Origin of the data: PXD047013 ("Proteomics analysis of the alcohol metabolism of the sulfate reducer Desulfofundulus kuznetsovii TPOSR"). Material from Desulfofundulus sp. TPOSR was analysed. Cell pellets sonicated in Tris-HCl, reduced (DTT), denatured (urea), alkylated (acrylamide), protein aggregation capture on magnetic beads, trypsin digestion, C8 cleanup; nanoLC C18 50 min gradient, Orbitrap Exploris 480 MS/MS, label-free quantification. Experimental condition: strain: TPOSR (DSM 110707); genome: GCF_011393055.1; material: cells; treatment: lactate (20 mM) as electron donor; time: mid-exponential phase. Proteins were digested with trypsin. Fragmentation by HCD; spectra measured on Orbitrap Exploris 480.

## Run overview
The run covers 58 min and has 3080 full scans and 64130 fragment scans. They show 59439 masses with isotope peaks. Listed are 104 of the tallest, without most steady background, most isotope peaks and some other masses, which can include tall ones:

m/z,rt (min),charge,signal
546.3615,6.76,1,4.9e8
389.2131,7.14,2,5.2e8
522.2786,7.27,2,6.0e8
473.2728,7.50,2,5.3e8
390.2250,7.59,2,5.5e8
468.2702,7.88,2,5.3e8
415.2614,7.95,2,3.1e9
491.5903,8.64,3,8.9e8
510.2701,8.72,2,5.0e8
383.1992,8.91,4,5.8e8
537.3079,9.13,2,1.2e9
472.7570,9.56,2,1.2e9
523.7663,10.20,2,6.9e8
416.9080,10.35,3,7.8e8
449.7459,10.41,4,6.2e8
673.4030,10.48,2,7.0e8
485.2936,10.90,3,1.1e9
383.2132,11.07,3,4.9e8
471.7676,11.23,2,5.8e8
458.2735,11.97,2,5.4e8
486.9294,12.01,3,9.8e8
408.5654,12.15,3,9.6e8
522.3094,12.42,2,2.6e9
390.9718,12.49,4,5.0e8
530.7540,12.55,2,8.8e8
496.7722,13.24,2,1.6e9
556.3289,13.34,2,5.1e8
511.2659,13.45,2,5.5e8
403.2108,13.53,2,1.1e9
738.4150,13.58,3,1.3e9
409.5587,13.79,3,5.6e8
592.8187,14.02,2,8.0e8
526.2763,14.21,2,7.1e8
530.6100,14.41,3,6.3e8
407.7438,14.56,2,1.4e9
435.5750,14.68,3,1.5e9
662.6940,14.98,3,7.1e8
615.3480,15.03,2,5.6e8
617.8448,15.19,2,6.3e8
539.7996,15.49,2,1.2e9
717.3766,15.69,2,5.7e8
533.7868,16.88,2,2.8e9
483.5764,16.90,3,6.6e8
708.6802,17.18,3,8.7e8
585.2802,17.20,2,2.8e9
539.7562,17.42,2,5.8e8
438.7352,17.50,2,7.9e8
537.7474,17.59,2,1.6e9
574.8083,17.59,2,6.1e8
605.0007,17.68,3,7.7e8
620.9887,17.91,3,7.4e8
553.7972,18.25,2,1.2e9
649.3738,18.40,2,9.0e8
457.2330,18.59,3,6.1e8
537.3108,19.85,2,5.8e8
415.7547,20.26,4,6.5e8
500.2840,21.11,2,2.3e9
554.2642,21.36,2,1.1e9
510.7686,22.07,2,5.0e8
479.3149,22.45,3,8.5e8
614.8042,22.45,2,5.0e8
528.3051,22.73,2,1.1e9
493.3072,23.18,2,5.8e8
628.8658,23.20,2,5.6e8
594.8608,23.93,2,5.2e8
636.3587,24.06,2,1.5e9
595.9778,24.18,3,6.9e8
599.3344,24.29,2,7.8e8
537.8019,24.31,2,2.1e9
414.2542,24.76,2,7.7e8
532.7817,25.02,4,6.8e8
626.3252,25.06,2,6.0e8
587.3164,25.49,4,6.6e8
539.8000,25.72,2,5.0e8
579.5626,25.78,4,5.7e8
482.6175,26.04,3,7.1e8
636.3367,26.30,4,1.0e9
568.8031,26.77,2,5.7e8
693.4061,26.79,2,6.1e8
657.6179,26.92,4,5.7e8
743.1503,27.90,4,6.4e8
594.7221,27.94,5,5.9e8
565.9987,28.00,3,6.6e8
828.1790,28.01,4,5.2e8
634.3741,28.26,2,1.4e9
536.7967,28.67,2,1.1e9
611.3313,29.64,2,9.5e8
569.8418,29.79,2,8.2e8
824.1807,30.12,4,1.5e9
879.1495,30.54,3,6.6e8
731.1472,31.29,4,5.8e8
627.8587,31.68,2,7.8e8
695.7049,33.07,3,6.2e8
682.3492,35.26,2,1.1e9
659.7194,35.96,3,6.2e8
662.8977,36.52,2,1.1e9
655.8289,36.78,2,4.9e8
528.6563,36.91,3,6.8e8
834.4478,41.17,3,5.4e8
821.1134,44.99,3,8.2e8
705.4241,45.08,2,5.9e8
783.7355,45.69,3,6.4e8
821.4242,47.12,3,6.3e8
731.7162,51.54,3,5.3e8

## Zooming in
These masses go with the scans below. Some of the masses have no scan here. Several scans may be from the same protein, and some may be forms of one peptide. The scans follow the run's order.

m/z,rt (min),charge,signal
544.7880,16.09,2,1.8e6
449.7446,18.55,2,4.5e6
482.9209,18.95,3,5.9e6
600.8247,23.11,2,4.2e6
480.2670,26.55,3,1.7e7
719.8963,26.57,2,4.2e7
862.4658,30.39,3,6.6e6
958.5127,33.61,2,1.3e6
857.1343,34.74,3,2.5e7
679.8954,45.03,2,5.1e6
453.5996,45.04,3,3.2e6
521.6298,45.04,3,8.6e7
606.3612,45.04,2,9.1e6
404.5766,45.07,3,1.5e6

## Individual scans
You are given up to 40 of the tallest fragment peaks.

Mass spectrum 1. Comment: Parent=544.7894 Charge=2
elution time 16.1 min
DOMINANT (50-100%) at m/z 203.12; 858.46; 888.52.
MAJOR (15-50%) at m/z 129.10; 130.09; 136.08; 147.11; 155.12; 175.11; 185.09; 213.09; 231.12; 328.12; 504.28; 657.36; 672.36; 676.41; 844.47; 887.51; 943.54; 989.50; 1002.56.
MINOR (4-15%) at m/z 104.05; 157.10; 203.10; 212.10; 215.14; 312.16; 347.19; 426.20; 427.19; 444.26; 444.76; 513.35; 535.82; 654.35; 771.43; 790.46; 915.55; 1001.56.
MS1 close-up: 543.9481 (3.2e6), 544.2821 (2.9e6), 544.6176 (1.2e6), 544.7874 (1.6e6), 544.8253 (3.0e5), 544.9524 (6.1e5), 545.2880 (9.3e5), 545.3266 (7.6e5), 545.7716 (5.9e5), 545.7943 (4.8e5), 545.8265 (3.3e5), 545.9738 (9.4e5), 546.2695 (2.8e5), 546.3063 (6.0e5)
Putative peptide: VMSVEPVAEK, probability 99%
From: Transketolase (SAMN02745219_00565, A0A1M6C1U9, Desulfofundulus thermosubterraneus)
Fragment assignments: Imm-M 104.05 | y1-H2O 129.10 | y1-NH3 130.09 | y1 147.11 | a2 203.12 | b2 231.12 | y3 347.19 | y6-H2O 654.35 | y6 672.36 | y7 771.43 | y8 858.46 | y9 989.50

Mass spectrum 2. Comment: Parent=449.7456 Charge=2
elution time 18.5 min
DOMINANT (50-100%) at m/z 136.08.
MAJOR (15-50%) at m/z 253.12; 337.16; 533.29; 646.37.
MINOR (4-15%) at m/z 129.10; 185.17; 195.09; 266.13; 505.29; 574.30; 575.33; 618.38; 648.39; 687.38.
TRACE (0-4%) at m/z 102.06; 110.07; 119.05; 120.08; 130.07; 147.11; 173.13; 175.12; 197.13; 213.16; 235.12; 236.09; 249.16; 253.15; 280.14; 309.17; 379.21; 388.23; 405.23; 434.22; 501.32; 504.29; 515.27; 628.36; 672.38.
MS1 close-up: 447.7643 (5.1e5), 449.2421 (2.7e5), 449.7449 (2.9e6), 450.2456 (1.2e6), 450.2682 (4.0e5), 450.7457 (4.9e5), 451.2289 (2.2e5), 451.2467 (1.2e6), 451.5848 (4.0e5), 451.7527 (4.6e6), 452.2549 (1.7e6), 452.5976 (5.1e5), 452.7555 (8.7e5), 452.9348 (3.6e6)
Putative peptide: GHAAPVLYA, probability 99%
From: Transketolase (SAMN02745219_00565, A0A1M6C1U9, Desulfofundulus thermosubterraneus)
Fragment assignments: Imm-H 110.07 | Imm-Y 136.08 | int VL-CO 185.17 | b2 195.09 | int PV 197.13 | int VL 213.16 | y2 253.12 | b3 266.13 | a4 309.17 | b4 337.16 | b5 434.22 | a6 505.29 | b6-H2O 515.27 | b6 533.29 | a7 618.38 | b7-H2O 628.36 | b7 646.37

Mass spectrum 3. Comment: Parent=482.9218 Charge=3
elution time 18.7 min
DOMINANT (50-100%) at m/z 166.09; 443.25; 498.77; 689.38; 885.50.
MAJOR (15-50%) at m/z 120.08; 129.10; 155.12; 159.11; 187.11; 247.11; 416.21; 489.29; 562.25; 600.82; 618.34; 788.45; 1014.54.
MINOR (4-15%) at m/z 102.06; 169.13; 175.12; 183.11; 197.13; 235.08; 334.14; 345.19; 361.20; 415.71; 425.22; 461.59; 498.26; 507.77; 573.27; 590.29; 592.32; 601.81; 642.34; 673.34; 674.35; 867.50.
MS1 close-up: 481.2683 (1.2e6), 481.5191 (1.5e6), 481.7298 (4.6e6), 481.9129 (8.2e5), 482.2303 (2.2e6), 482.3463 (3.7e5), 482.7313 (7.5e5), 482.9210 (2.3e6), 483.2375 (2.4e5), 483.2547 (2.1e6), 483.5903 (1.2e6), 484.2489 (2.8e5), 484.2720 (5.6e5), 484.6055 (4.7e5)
Putative peptide: VM(+15.99)SVEPVAEKWR, probability 99%
From: Transketolase (SAMN02745219_00565, A0A1M6C1U9, Desulfofundulus thermosubterraneus)
Fragment assignments: Imm-E 102.06 | int SV-CO 159.11 | int PV-CO 169.13 | y1 175.12 | b2-CH4SO 183.11 | int SV 187.11 | int PV 197.13 | int M(+15.99)S 235.08 | b2 247.11 | b3 334.14 | y5++ 345.19 | y2 361.20 | y7++ 443.25 | precursor-CH4SO+++ 461.59 | y3 489.29 | b5-CH4SO 498.26 | y8-H2O++ 498.77 | y8++ 507.77 | b5 562.25 | y10++ 600.82 | y4 618.34 | y11-CH4SO++ 642.34 | y11++ 674.35 | y5 689.38 | y6 788.45 | y7 885.50 | y8 1014.54

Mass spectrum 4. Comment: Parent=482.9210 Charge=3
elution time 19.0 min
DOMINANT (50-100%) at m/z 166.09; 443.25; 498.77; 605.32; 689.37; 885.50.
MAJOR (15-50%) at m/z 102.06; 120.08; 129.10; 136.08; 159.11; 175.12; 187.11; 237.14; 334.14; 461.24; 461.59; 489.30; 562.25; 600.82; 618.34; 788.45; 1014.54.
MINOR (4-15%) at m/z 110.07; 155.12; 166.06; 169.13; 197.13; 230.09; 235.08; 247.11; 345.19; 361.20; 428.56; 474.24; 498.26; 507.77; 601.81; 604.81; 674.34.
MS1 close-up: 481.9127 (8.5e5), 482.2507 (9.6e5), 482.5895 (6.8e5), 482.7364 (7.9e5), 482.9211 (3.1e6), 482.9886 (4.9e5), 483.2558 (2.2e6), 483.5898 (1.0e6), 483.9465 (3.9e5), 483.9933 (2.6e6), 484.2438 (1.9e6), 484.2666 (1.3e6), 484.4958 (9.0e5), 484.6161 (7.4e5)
Same precursor as scan 3 and at about the same time. The peaks in common include scan 3's y5++, y6, y7, y7++, y8, y8++, y10++ and y11++.
Putative peptide: VM(+15.99)SVEPVAEKWR, probability 99%
From: Transketolase (SAMN02745219_00565, A0A1M6C1U9, Desulfofundulus thermosubterraneus)
Fragment assignments: Imm-E 102.06 | int SV-CO 159.11 | int PV-CO 169.13 | y1 175.12 | int SV 187.11 | int PV 197.13 | int M(+15.99)S 235.08 | b2 247.11 | b3 334.14 | y5++ 345.19 | y2 361.20 | y7++ 443.25 | precursor-CH4SO+++ 461.59 | y3 489.30 | y8-H2O++ 498.77 | y8++ 507.77 | b5 562.25 | y10++ 600.82 | y4 618.34 | y11++ 674.34 | y5 689.37 | y6 788.45 | y7 885.50 | y8 1014.54

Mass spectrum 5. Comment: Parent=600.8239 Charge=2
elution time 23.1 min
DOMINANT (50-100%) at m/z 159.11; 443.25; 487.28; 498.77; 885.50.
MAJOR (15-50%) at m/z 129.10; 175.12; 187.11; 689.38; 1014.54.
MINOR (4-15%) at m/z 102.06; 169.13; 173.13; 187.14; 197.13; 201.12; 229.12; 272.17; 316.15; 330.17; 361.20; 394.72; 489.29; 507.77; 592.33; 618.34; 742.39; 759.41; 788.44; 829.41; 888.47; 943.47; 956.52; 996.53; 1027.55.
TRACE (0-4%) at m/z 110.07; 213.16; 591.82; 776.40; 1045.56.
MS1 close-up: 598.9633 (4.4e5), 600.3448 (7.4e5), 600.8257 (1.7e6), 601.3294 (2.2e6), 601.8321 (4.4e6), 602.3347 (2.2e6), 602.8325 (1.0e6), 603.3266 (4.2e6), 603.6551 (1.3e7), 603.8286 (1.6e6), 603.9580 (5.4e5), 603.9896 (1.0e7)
Compared with scan 4, the neutral mass is about 246.11 Da lighter. The peaks in common include scan 4's y3, y4, y5, y6, y7, y7++, y8 and y8++. Moved by the same mass: that scan's b5 to 316.15 (b3 here).
Putative peptide: SVEPVAEKWR, probability 99%
From: Transketolase (SAMN02745219_00565, A0A1M6C1U9, Desulfofundulus thermosubterraneus)
Fragment assignments: Imm-E 102.06 | a2 159.11 | int PV-CO 169.13 | y1 175.12 | b2 187.11 | int PV 197.13 | int VE-CO 201.12 | int VE 229.12 | b3 316.15 | y2 361.20 | y6++ 394.72 | y7++ 443.25 | y3 489.29 | y8-H2O++ 498.77 | y8++ 507.77 | y4 618.34 | y5 689.38 | y6 788.44 | y7 885.50 | y8-H2O 996.53 | y8 1014.54

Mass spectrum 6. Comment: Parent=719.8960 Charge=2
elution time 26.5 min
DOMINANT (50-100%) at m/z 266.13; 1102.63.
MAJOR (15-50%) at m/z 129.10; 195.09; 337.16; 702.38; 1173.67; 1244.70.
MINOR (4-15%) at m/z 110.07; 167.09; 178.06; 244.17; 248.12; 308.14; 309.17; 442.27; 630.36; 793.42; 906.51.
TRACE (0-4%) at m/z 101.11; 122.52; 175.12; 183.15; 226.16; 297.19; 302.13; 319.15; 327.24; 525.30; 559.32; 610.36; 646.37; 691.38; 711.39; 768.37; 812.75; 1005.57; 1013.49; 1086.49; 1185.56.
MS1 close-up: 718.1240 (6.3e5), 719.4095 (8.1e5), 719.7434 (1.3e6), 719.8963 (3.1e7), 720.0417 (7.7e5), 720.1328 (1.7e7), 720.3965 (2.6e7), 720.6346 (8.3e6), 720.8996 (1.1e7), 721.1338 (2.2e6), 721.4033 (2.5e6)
Compared with scan 2, the neutral mass is about 540.30 Da heavier. The peaks in common include scan 2's b2, b3, b4 and b7. Shifted by that mass: scan 2's y2 to 793.42 (y7 here).
Putative peptide: GHAAPVLYAALAER, probability 99%
From: Transketolase (SAMN02745219_00565, A0A1M6C1U9, Desulfofundulus thermosubterraneus)
Fragment assignments: Imm-H 110.07 | a2 167.09 | y1 175.12 | b2 195.09 | b3-H2O 248.12 | b3 266.13 | a4 309.17 | b4-H2O 319.15 | b4 337.16 | y5 559.32 | y6 630.36 | b7 646.37 | y13++ 691.38 | precursor-NH3++ 711.39 | y7 793.42 | y8 906.51 | y9 1005.57 | y10 1102.63 | y11 1173.67 | y12 1244.70
Likely also present: KVVDPAKIDYLVVNHVEMDHSGSVPK (4+, m/z 719.88): y2 244.17 | b3 327.24 | b4 442.27 | b6 610.36 | y10 1086.49 | y11 1185.56

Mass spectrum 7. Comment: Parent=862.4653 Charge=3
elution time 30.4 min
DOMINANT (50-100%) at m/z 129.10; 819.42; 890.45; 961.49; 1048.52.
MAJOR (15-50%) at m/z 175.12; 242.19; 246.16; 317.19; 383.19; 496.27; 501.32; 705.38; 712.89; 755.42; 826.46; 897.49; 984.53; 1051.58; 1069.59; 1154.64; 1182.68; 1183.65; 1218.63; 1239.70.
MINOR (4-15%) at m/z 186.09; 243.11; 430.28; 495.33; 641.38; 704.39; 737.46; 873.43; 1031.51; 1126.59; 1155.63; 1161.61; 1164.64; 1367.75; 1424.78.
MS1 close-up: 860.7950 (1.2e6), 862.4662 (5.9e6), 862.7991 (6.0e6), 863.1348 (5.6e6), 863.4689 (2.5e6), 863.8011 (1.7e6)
Putative peptide: KLPGVELSTGSLGQGLSAANGM(+15.99)ALAAR, probability 99%
From: Transketolase (SAMN02745219_00565, A0A1M6C1U9, Desulfofundulus thermosubterraneus)
Fragment assignments: y1 175.12 | int GQ 186.09 | b2 242.19 | int GQG 243.11 | y2 246.16 | y3 317.19 | int PGVE 383.19 | y4 430.28 | b5 495.33 | int PGVEL 496.27 | y5 501.32 | y7-CH4SO 641.38 | b15-NH3++ 704.39 | y7 705.38 | b15++ 712.89 | b7 737.46 | y8-CH4SO 755.42 | y8 819.42 | y9-CH4SO 826.46 | y9-NH3 873.43 | y9 890.45 | y10-CH4SO 897.49 | y10 961.49 | y11-CH4SO 984.53 | y11 1048.52 | b11-H2O 1051.58 | b11 1069.59 | b24-NH3++ 1126.59 | y12 1161.61 | b12 1182.68 | y13 1218.63 | b13 1239.70 | b14 1367.75 | b15 1424.78

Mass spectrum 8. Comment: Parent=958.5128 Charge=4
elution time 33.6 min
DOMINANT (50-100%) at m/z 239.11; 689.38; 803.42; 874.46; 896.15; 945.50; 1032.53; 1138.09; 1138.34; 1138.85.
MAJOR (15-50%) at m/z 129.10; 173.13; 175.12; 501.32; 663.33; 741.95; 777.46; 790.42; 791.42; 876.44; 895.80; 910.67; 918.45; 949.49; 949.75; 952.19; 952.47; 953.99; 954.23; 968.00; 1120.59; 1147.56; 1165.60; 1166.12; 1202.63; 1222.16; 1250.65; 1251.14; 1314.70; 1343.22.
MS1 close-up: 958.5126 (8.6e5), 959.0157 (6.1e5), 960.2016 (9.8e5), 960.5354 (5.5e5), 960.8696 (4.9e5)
Putative peptide: LGSPLQGHPDMKKLPGVELSTGSLGQGLSAANGMALAAR via the M+1 peak, probability 90%
From: Transketolase (SAMN02745219_00565, A0A1M6C1U9, Desulfofundulus thermosubterraneus)
Fragment assignments: y1 175.12 | y5 501.32 | y7 689.38 | b8 790.42 | b8 isotope 791.42 | y8 803.42 | y9 874.46 | b27+++ 895.80 | b27+++ isotope 896.15 | y10 945.50 | y11 1032.53 | b23++ 1165.60 | y13 1202.63 | b24++ 1222.16 | b25++ 1250.65 | b26++ 1314.70 | b27++ 1343.22

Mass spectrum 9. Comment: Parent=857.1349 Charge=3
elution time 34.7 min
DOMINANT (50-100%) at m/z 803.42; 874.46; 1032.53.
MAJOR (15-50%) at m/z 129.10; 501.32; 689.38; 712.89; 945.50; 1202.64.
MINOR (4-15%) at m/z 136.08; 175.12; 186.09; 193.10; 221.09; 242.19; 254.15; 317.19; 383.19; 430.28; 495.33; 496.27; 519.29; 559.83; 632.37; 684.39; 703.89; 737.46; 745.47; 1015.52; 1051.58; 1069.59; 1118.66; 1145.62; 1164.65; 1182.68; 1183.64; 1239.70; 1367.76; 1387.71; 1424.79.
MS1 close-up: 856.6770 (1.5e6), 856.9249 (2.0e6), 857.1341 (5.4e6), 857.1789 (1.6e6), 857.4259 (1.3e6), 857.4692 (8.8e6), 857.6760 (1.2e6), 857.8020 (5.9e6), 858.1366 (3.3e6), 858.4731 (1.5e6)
Against scan 7, the neutral mass is about 15.99 Da lighter. Shared peaks include scan 7's b13, b14, b15, b15++, y1, y3, y4 and y5. Moved by the same mass: scan 7's y7 to 689.38, y8 to 803.42, y9 to 874.46, y10 to 945.50, y11 to 1032.53.
Putative peptide: KLPGVELSTGSLGQGLSAANGMALAAR, probability 99%
From: Transketolase (SAMN02745219_00565, A0A1M6C1U9, Desulfofundulus thermosubterraneus)
Fragment assignments: y1 175.12 | int GQ 186.09 | b2 242.19 | int PGV 254.15 | y3 317.19 | int PGVE 383.19 | y4 430.28 | b5 495.33 | y5 501.32 | b14++ 684.39 | y7 689.38 | b15-H2O++ 703.89 | b15++ 712.89 | b7 737.46 | y8 803.42 | y9 874.46 | y10 945.50 | y11 1032.53 | b11-H2O 1051.58 | b11 1069.59 | y12 1145.62 | b12 1182.68 | y13 1202.64 | b13 1239.70 | b14 1367.76 | y15 1387.71 | b15 1424.79

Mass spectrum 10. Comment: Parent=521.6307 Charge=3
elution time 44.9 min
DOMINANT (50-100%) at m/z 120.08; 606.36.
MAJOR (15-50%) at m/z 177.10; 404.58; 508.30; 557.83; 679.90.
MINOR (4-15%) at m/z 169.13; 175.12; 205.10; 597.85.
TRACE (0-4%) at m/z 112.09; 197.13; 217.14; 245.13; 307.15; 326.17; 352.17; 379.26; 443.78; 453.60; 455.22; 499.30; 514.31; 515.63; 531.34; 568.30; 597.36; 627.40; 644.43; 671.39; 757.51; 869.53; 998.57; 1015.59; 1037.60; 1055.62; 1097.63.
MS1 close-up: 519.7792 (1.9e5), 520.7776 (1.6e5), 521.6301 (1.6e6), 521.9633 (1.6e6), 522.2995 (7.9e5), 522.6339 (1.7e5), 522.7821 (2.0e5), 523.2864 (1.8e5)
Putative peptide: GFFPVEELLSLRR, probability 99%
From: Transketolase (SAMN02745219_00565, A0A1M6C1U9, Desulfofundulus thermosubterraneus)
Fragment assignments: Imm-R-NH3 112.09 | Imm-F 120.08 | int PV-CO 169.13 | y1 175.12 | a2 177.10 | int PV 197.13 | b2 205.10 | int FP-CO 217.14 | int FP 245.13 | int PVE 326.17 | b3 352.17 | y6++ 379.26 | y10+++ 404.58 | y7++ 443.78 | y11+++ 453.60 | int PVEE 455.22 | y8-H2O++ 499.30 | y8++ 508.30 | y4-NH3 514.31 | precursor-H2O+++ 515.63 | y4 531.34 | y9++ 557.83 | int PVEEL 568.30 | y10-H2O++ 597.36 | y10-NH3++ 597.85 | y10++ 606.36 | y5-NH3 627.40 | y5 644.43 | y11-NH3++ 671.39 | y11++ 679.90 | y6 757.51 | y8-NH3 998.57 | y8 1015.59 | y9-NH3 1097.63

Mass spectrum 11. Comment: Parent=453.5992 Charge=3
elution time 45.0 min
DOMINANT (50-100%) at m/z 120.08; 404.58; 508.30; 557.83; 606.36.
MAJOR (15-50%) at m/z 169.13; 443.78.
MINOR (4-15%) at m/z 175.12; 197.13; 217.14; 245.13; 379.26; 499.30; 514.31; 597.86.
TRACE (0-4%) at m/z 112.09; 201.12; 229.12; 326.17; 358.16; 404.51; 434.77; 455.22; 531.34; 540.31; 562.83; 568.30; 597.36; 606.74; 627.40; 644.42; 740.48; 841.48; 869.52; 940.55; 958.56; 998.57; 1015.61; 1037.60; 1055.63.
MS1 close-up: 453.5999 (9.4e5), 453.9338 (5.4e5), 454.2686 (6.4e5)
Relative to scan 10, this peptide measures about 204.09 Da lighter. The two peak together, so the shorter may have broken off the longer in the ion source. Recurring here: scan 10's y4, y5, y6++, y7++, y8++, y9++, y10++ and y10+++.
Putative peptide: FPVEELLSLRR, probability 99%
From: Transketolase (SAMN02745219_00565, A0A1M6C1U9, Desulfofundulus thermosubterraneus)
Fragment assignments: Imm-R-NH3 112.09 | Imm-F 120.08 | int PV-CO 169.13 | y1 175.12 | int PV 197.13 | int LS 201.12 | a2 217.14 | int VE 229.12 | b2 245.13 | int PVE 326.17 | int VEE 358.16 | y6++ 379.26 | y10+++ 404.58 | y7-H2O++ 434.77 | y7++ 443.78 | int PVEE 455.22 | y8-H2O++ 499.30 | y8++ 508.30 | y4-NH3 514.31 | y4 531.34 | y9++ 557.83 | int PVEEL 568.30 | y10-H2O++ 597.36 | y10++ 606.36 | y5-NH3 627.40 | y5 644.42 | y6-NH3 740.48 | y7-NH3 869.52 | y8-NH3 998.57

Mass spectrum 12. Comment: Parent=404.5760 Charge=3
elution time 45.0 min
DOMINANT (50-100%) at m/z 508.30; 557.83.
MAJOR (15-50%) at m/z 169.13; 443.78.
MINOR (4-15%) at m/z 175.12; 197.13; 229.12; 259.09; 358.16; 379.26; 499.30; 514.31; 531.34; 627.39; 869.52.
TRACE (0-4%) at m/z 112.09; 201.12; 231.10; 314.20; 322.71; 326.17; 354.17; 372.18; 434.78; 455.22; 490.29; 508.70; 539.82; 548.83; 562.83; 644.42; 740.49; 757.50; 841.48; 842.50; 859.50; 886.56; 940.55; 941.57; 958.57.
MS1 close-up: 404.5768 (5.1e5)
Relative to scan 11, this peptide measures about 147.07 Da lighter. The two peak together, so the shorter may have broken off the longer in the ion source. The peaks in common include scan 11's y1, y4, y5, y6++, y7++, y8++ and y9++.
Putative peptide: PVEELLSLRR, probability 99%
From: Transketolase (SAMN02745219_00565, A0A1M6C1U9, Desulfofundulus thermosubterraneus)
Fragment assignments: Imm-R-NH3 112.09 | a2 169.13 | y1 175.12 | b2 197.13 | int LS 201.12 | int VE 229.12 | int EE-CO 231.10 | int EE 259.09 | y2-NH3 314.20 | y5++ 322.71 | b3 326.17 | int EEL-H2O 354.17 | int VEE 358.16 | int EEL 372.18 | y6++ 379.26 | y7-H2O++ 434.78 | y7++ 443.78 | b4 455.22 | y8-H2O++ 499.30 | y8++ 508.30 | y4-NH3 514.31 | y4 531.34 | y9-H2O++ 548.83 | y9++ 557.83 | y5-NH3 627.39 | y5 644.42 | y6 757.50 | y7-NH3 869.52 | y7 886.56

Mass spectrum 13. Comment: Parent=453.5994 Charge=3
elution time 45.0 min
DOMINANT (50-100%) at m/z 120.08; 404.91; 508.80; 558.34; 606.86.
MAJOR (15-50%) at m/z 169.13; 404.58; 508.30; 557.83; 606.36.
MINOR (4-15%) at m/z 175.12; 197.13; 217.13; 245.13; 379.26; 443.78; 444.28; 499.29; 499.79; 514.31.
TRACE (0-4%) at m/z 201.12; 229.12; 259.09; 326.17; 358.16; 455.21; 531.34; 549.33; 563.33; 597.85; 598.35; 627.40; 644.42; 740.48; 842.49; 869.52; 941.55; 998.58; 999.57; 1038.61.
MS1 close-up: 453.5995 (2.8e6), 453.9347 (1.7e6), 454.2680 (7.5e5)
Same precursor as scan 11 and at about the same time. Shared peaks include that scan's y4, y5, y6++, y7++, y8++, y9++, y10++ and y10+++.
Putative peptide: FPVEELLSLRR, probability 99%
From: Transketolase (SAMN02745219_00565, A0A1M6C1U9, Desulfofundulus thermosubterraneus)
Fragment assignments: Imm-F 120.08 | y1 175.12 | a2 217.13 | b2 245.13 | int PVE 326.17 | int VEE 358.16 | y6++ 379.26 | y10+++ 404.58 | y7++ 443.78 | int PVEE 455.21 | y8-H2O++ 499.29 | y8++ 508.30 | y4-NH3 514.31 | y4 531.34 | y9++ 557.83 | y10-NH3++ 597.85 | y10-NH3++ isotope 598.35 | y10++ 606.36 | y5-NH3 627.40 | y5 644.42 | y6-NH3 740.48 | y7-NH3 869.52

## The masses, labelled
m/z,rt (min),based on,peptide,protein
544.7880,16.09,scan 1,VMSVEPVAEK,Transketolase (A0A1M6C1U9)
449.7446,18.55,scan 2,GHAAPVLYA,Transketolase (A0A1M6C1U9)
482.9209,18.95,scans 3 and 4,VM(+15.99)SVEPVAEKWR,Transketolase (A0A1M6C1U9)
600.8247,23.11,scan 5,SVEPVAEKWR,Transketolase (A0A1M6C1U9)
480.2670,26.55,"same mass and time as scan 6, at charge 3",GHAAPVLYAALAER,Transketolase (A0A1M6C1U9)
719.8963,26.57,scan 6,GHAAPVLYAALAER,Transketolase (A0A1M6C1U9)
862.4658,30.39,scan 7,KLPGVELSTGSLGQGLSAANGM(+15.99)ALAAR,Transketolase (A0A1M6C1U9)
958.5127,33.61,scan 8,LGSPLQGHPDMKKLPGVELSTGSLGQGLSAANGMALAAR via the M+1 peak,Transketolase (A0A1M6C1U9)
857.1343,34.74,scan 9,KLPGVELSTGSLGQGLSAANGMALAAR,Transketolase (A0A1M6C1U9)
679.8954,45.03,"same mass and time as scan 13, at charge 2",FPVEELLSLRR,Transketolase (A0A1M6C1U9)
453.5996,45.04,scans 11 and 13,FPVEELLSLRR,Transketolase (A0A1M6C1U9)
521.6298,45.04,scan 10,GFFPVEELLSLRR,Transketolase (A0A1M6C1U9)
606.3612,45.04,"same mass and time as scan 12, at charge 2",PVEELLSLRR,Transketolase (A0A1M6C1U9)
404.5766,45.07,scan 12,PVEELLSLRR,Transketolase (A0A1M6C1U9)

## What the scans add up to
- Scans 1, 2, 3, 4, 5, 6, 7, 8, 9, 10, 11, 12 and 13: 10 peptides of Transketolase (SAMN02745219_00565, A0A1M6C1U9, Desulfofundulus thermosubterraneus). These scans cover residues 70-135 and 190-201 of its 272 residues.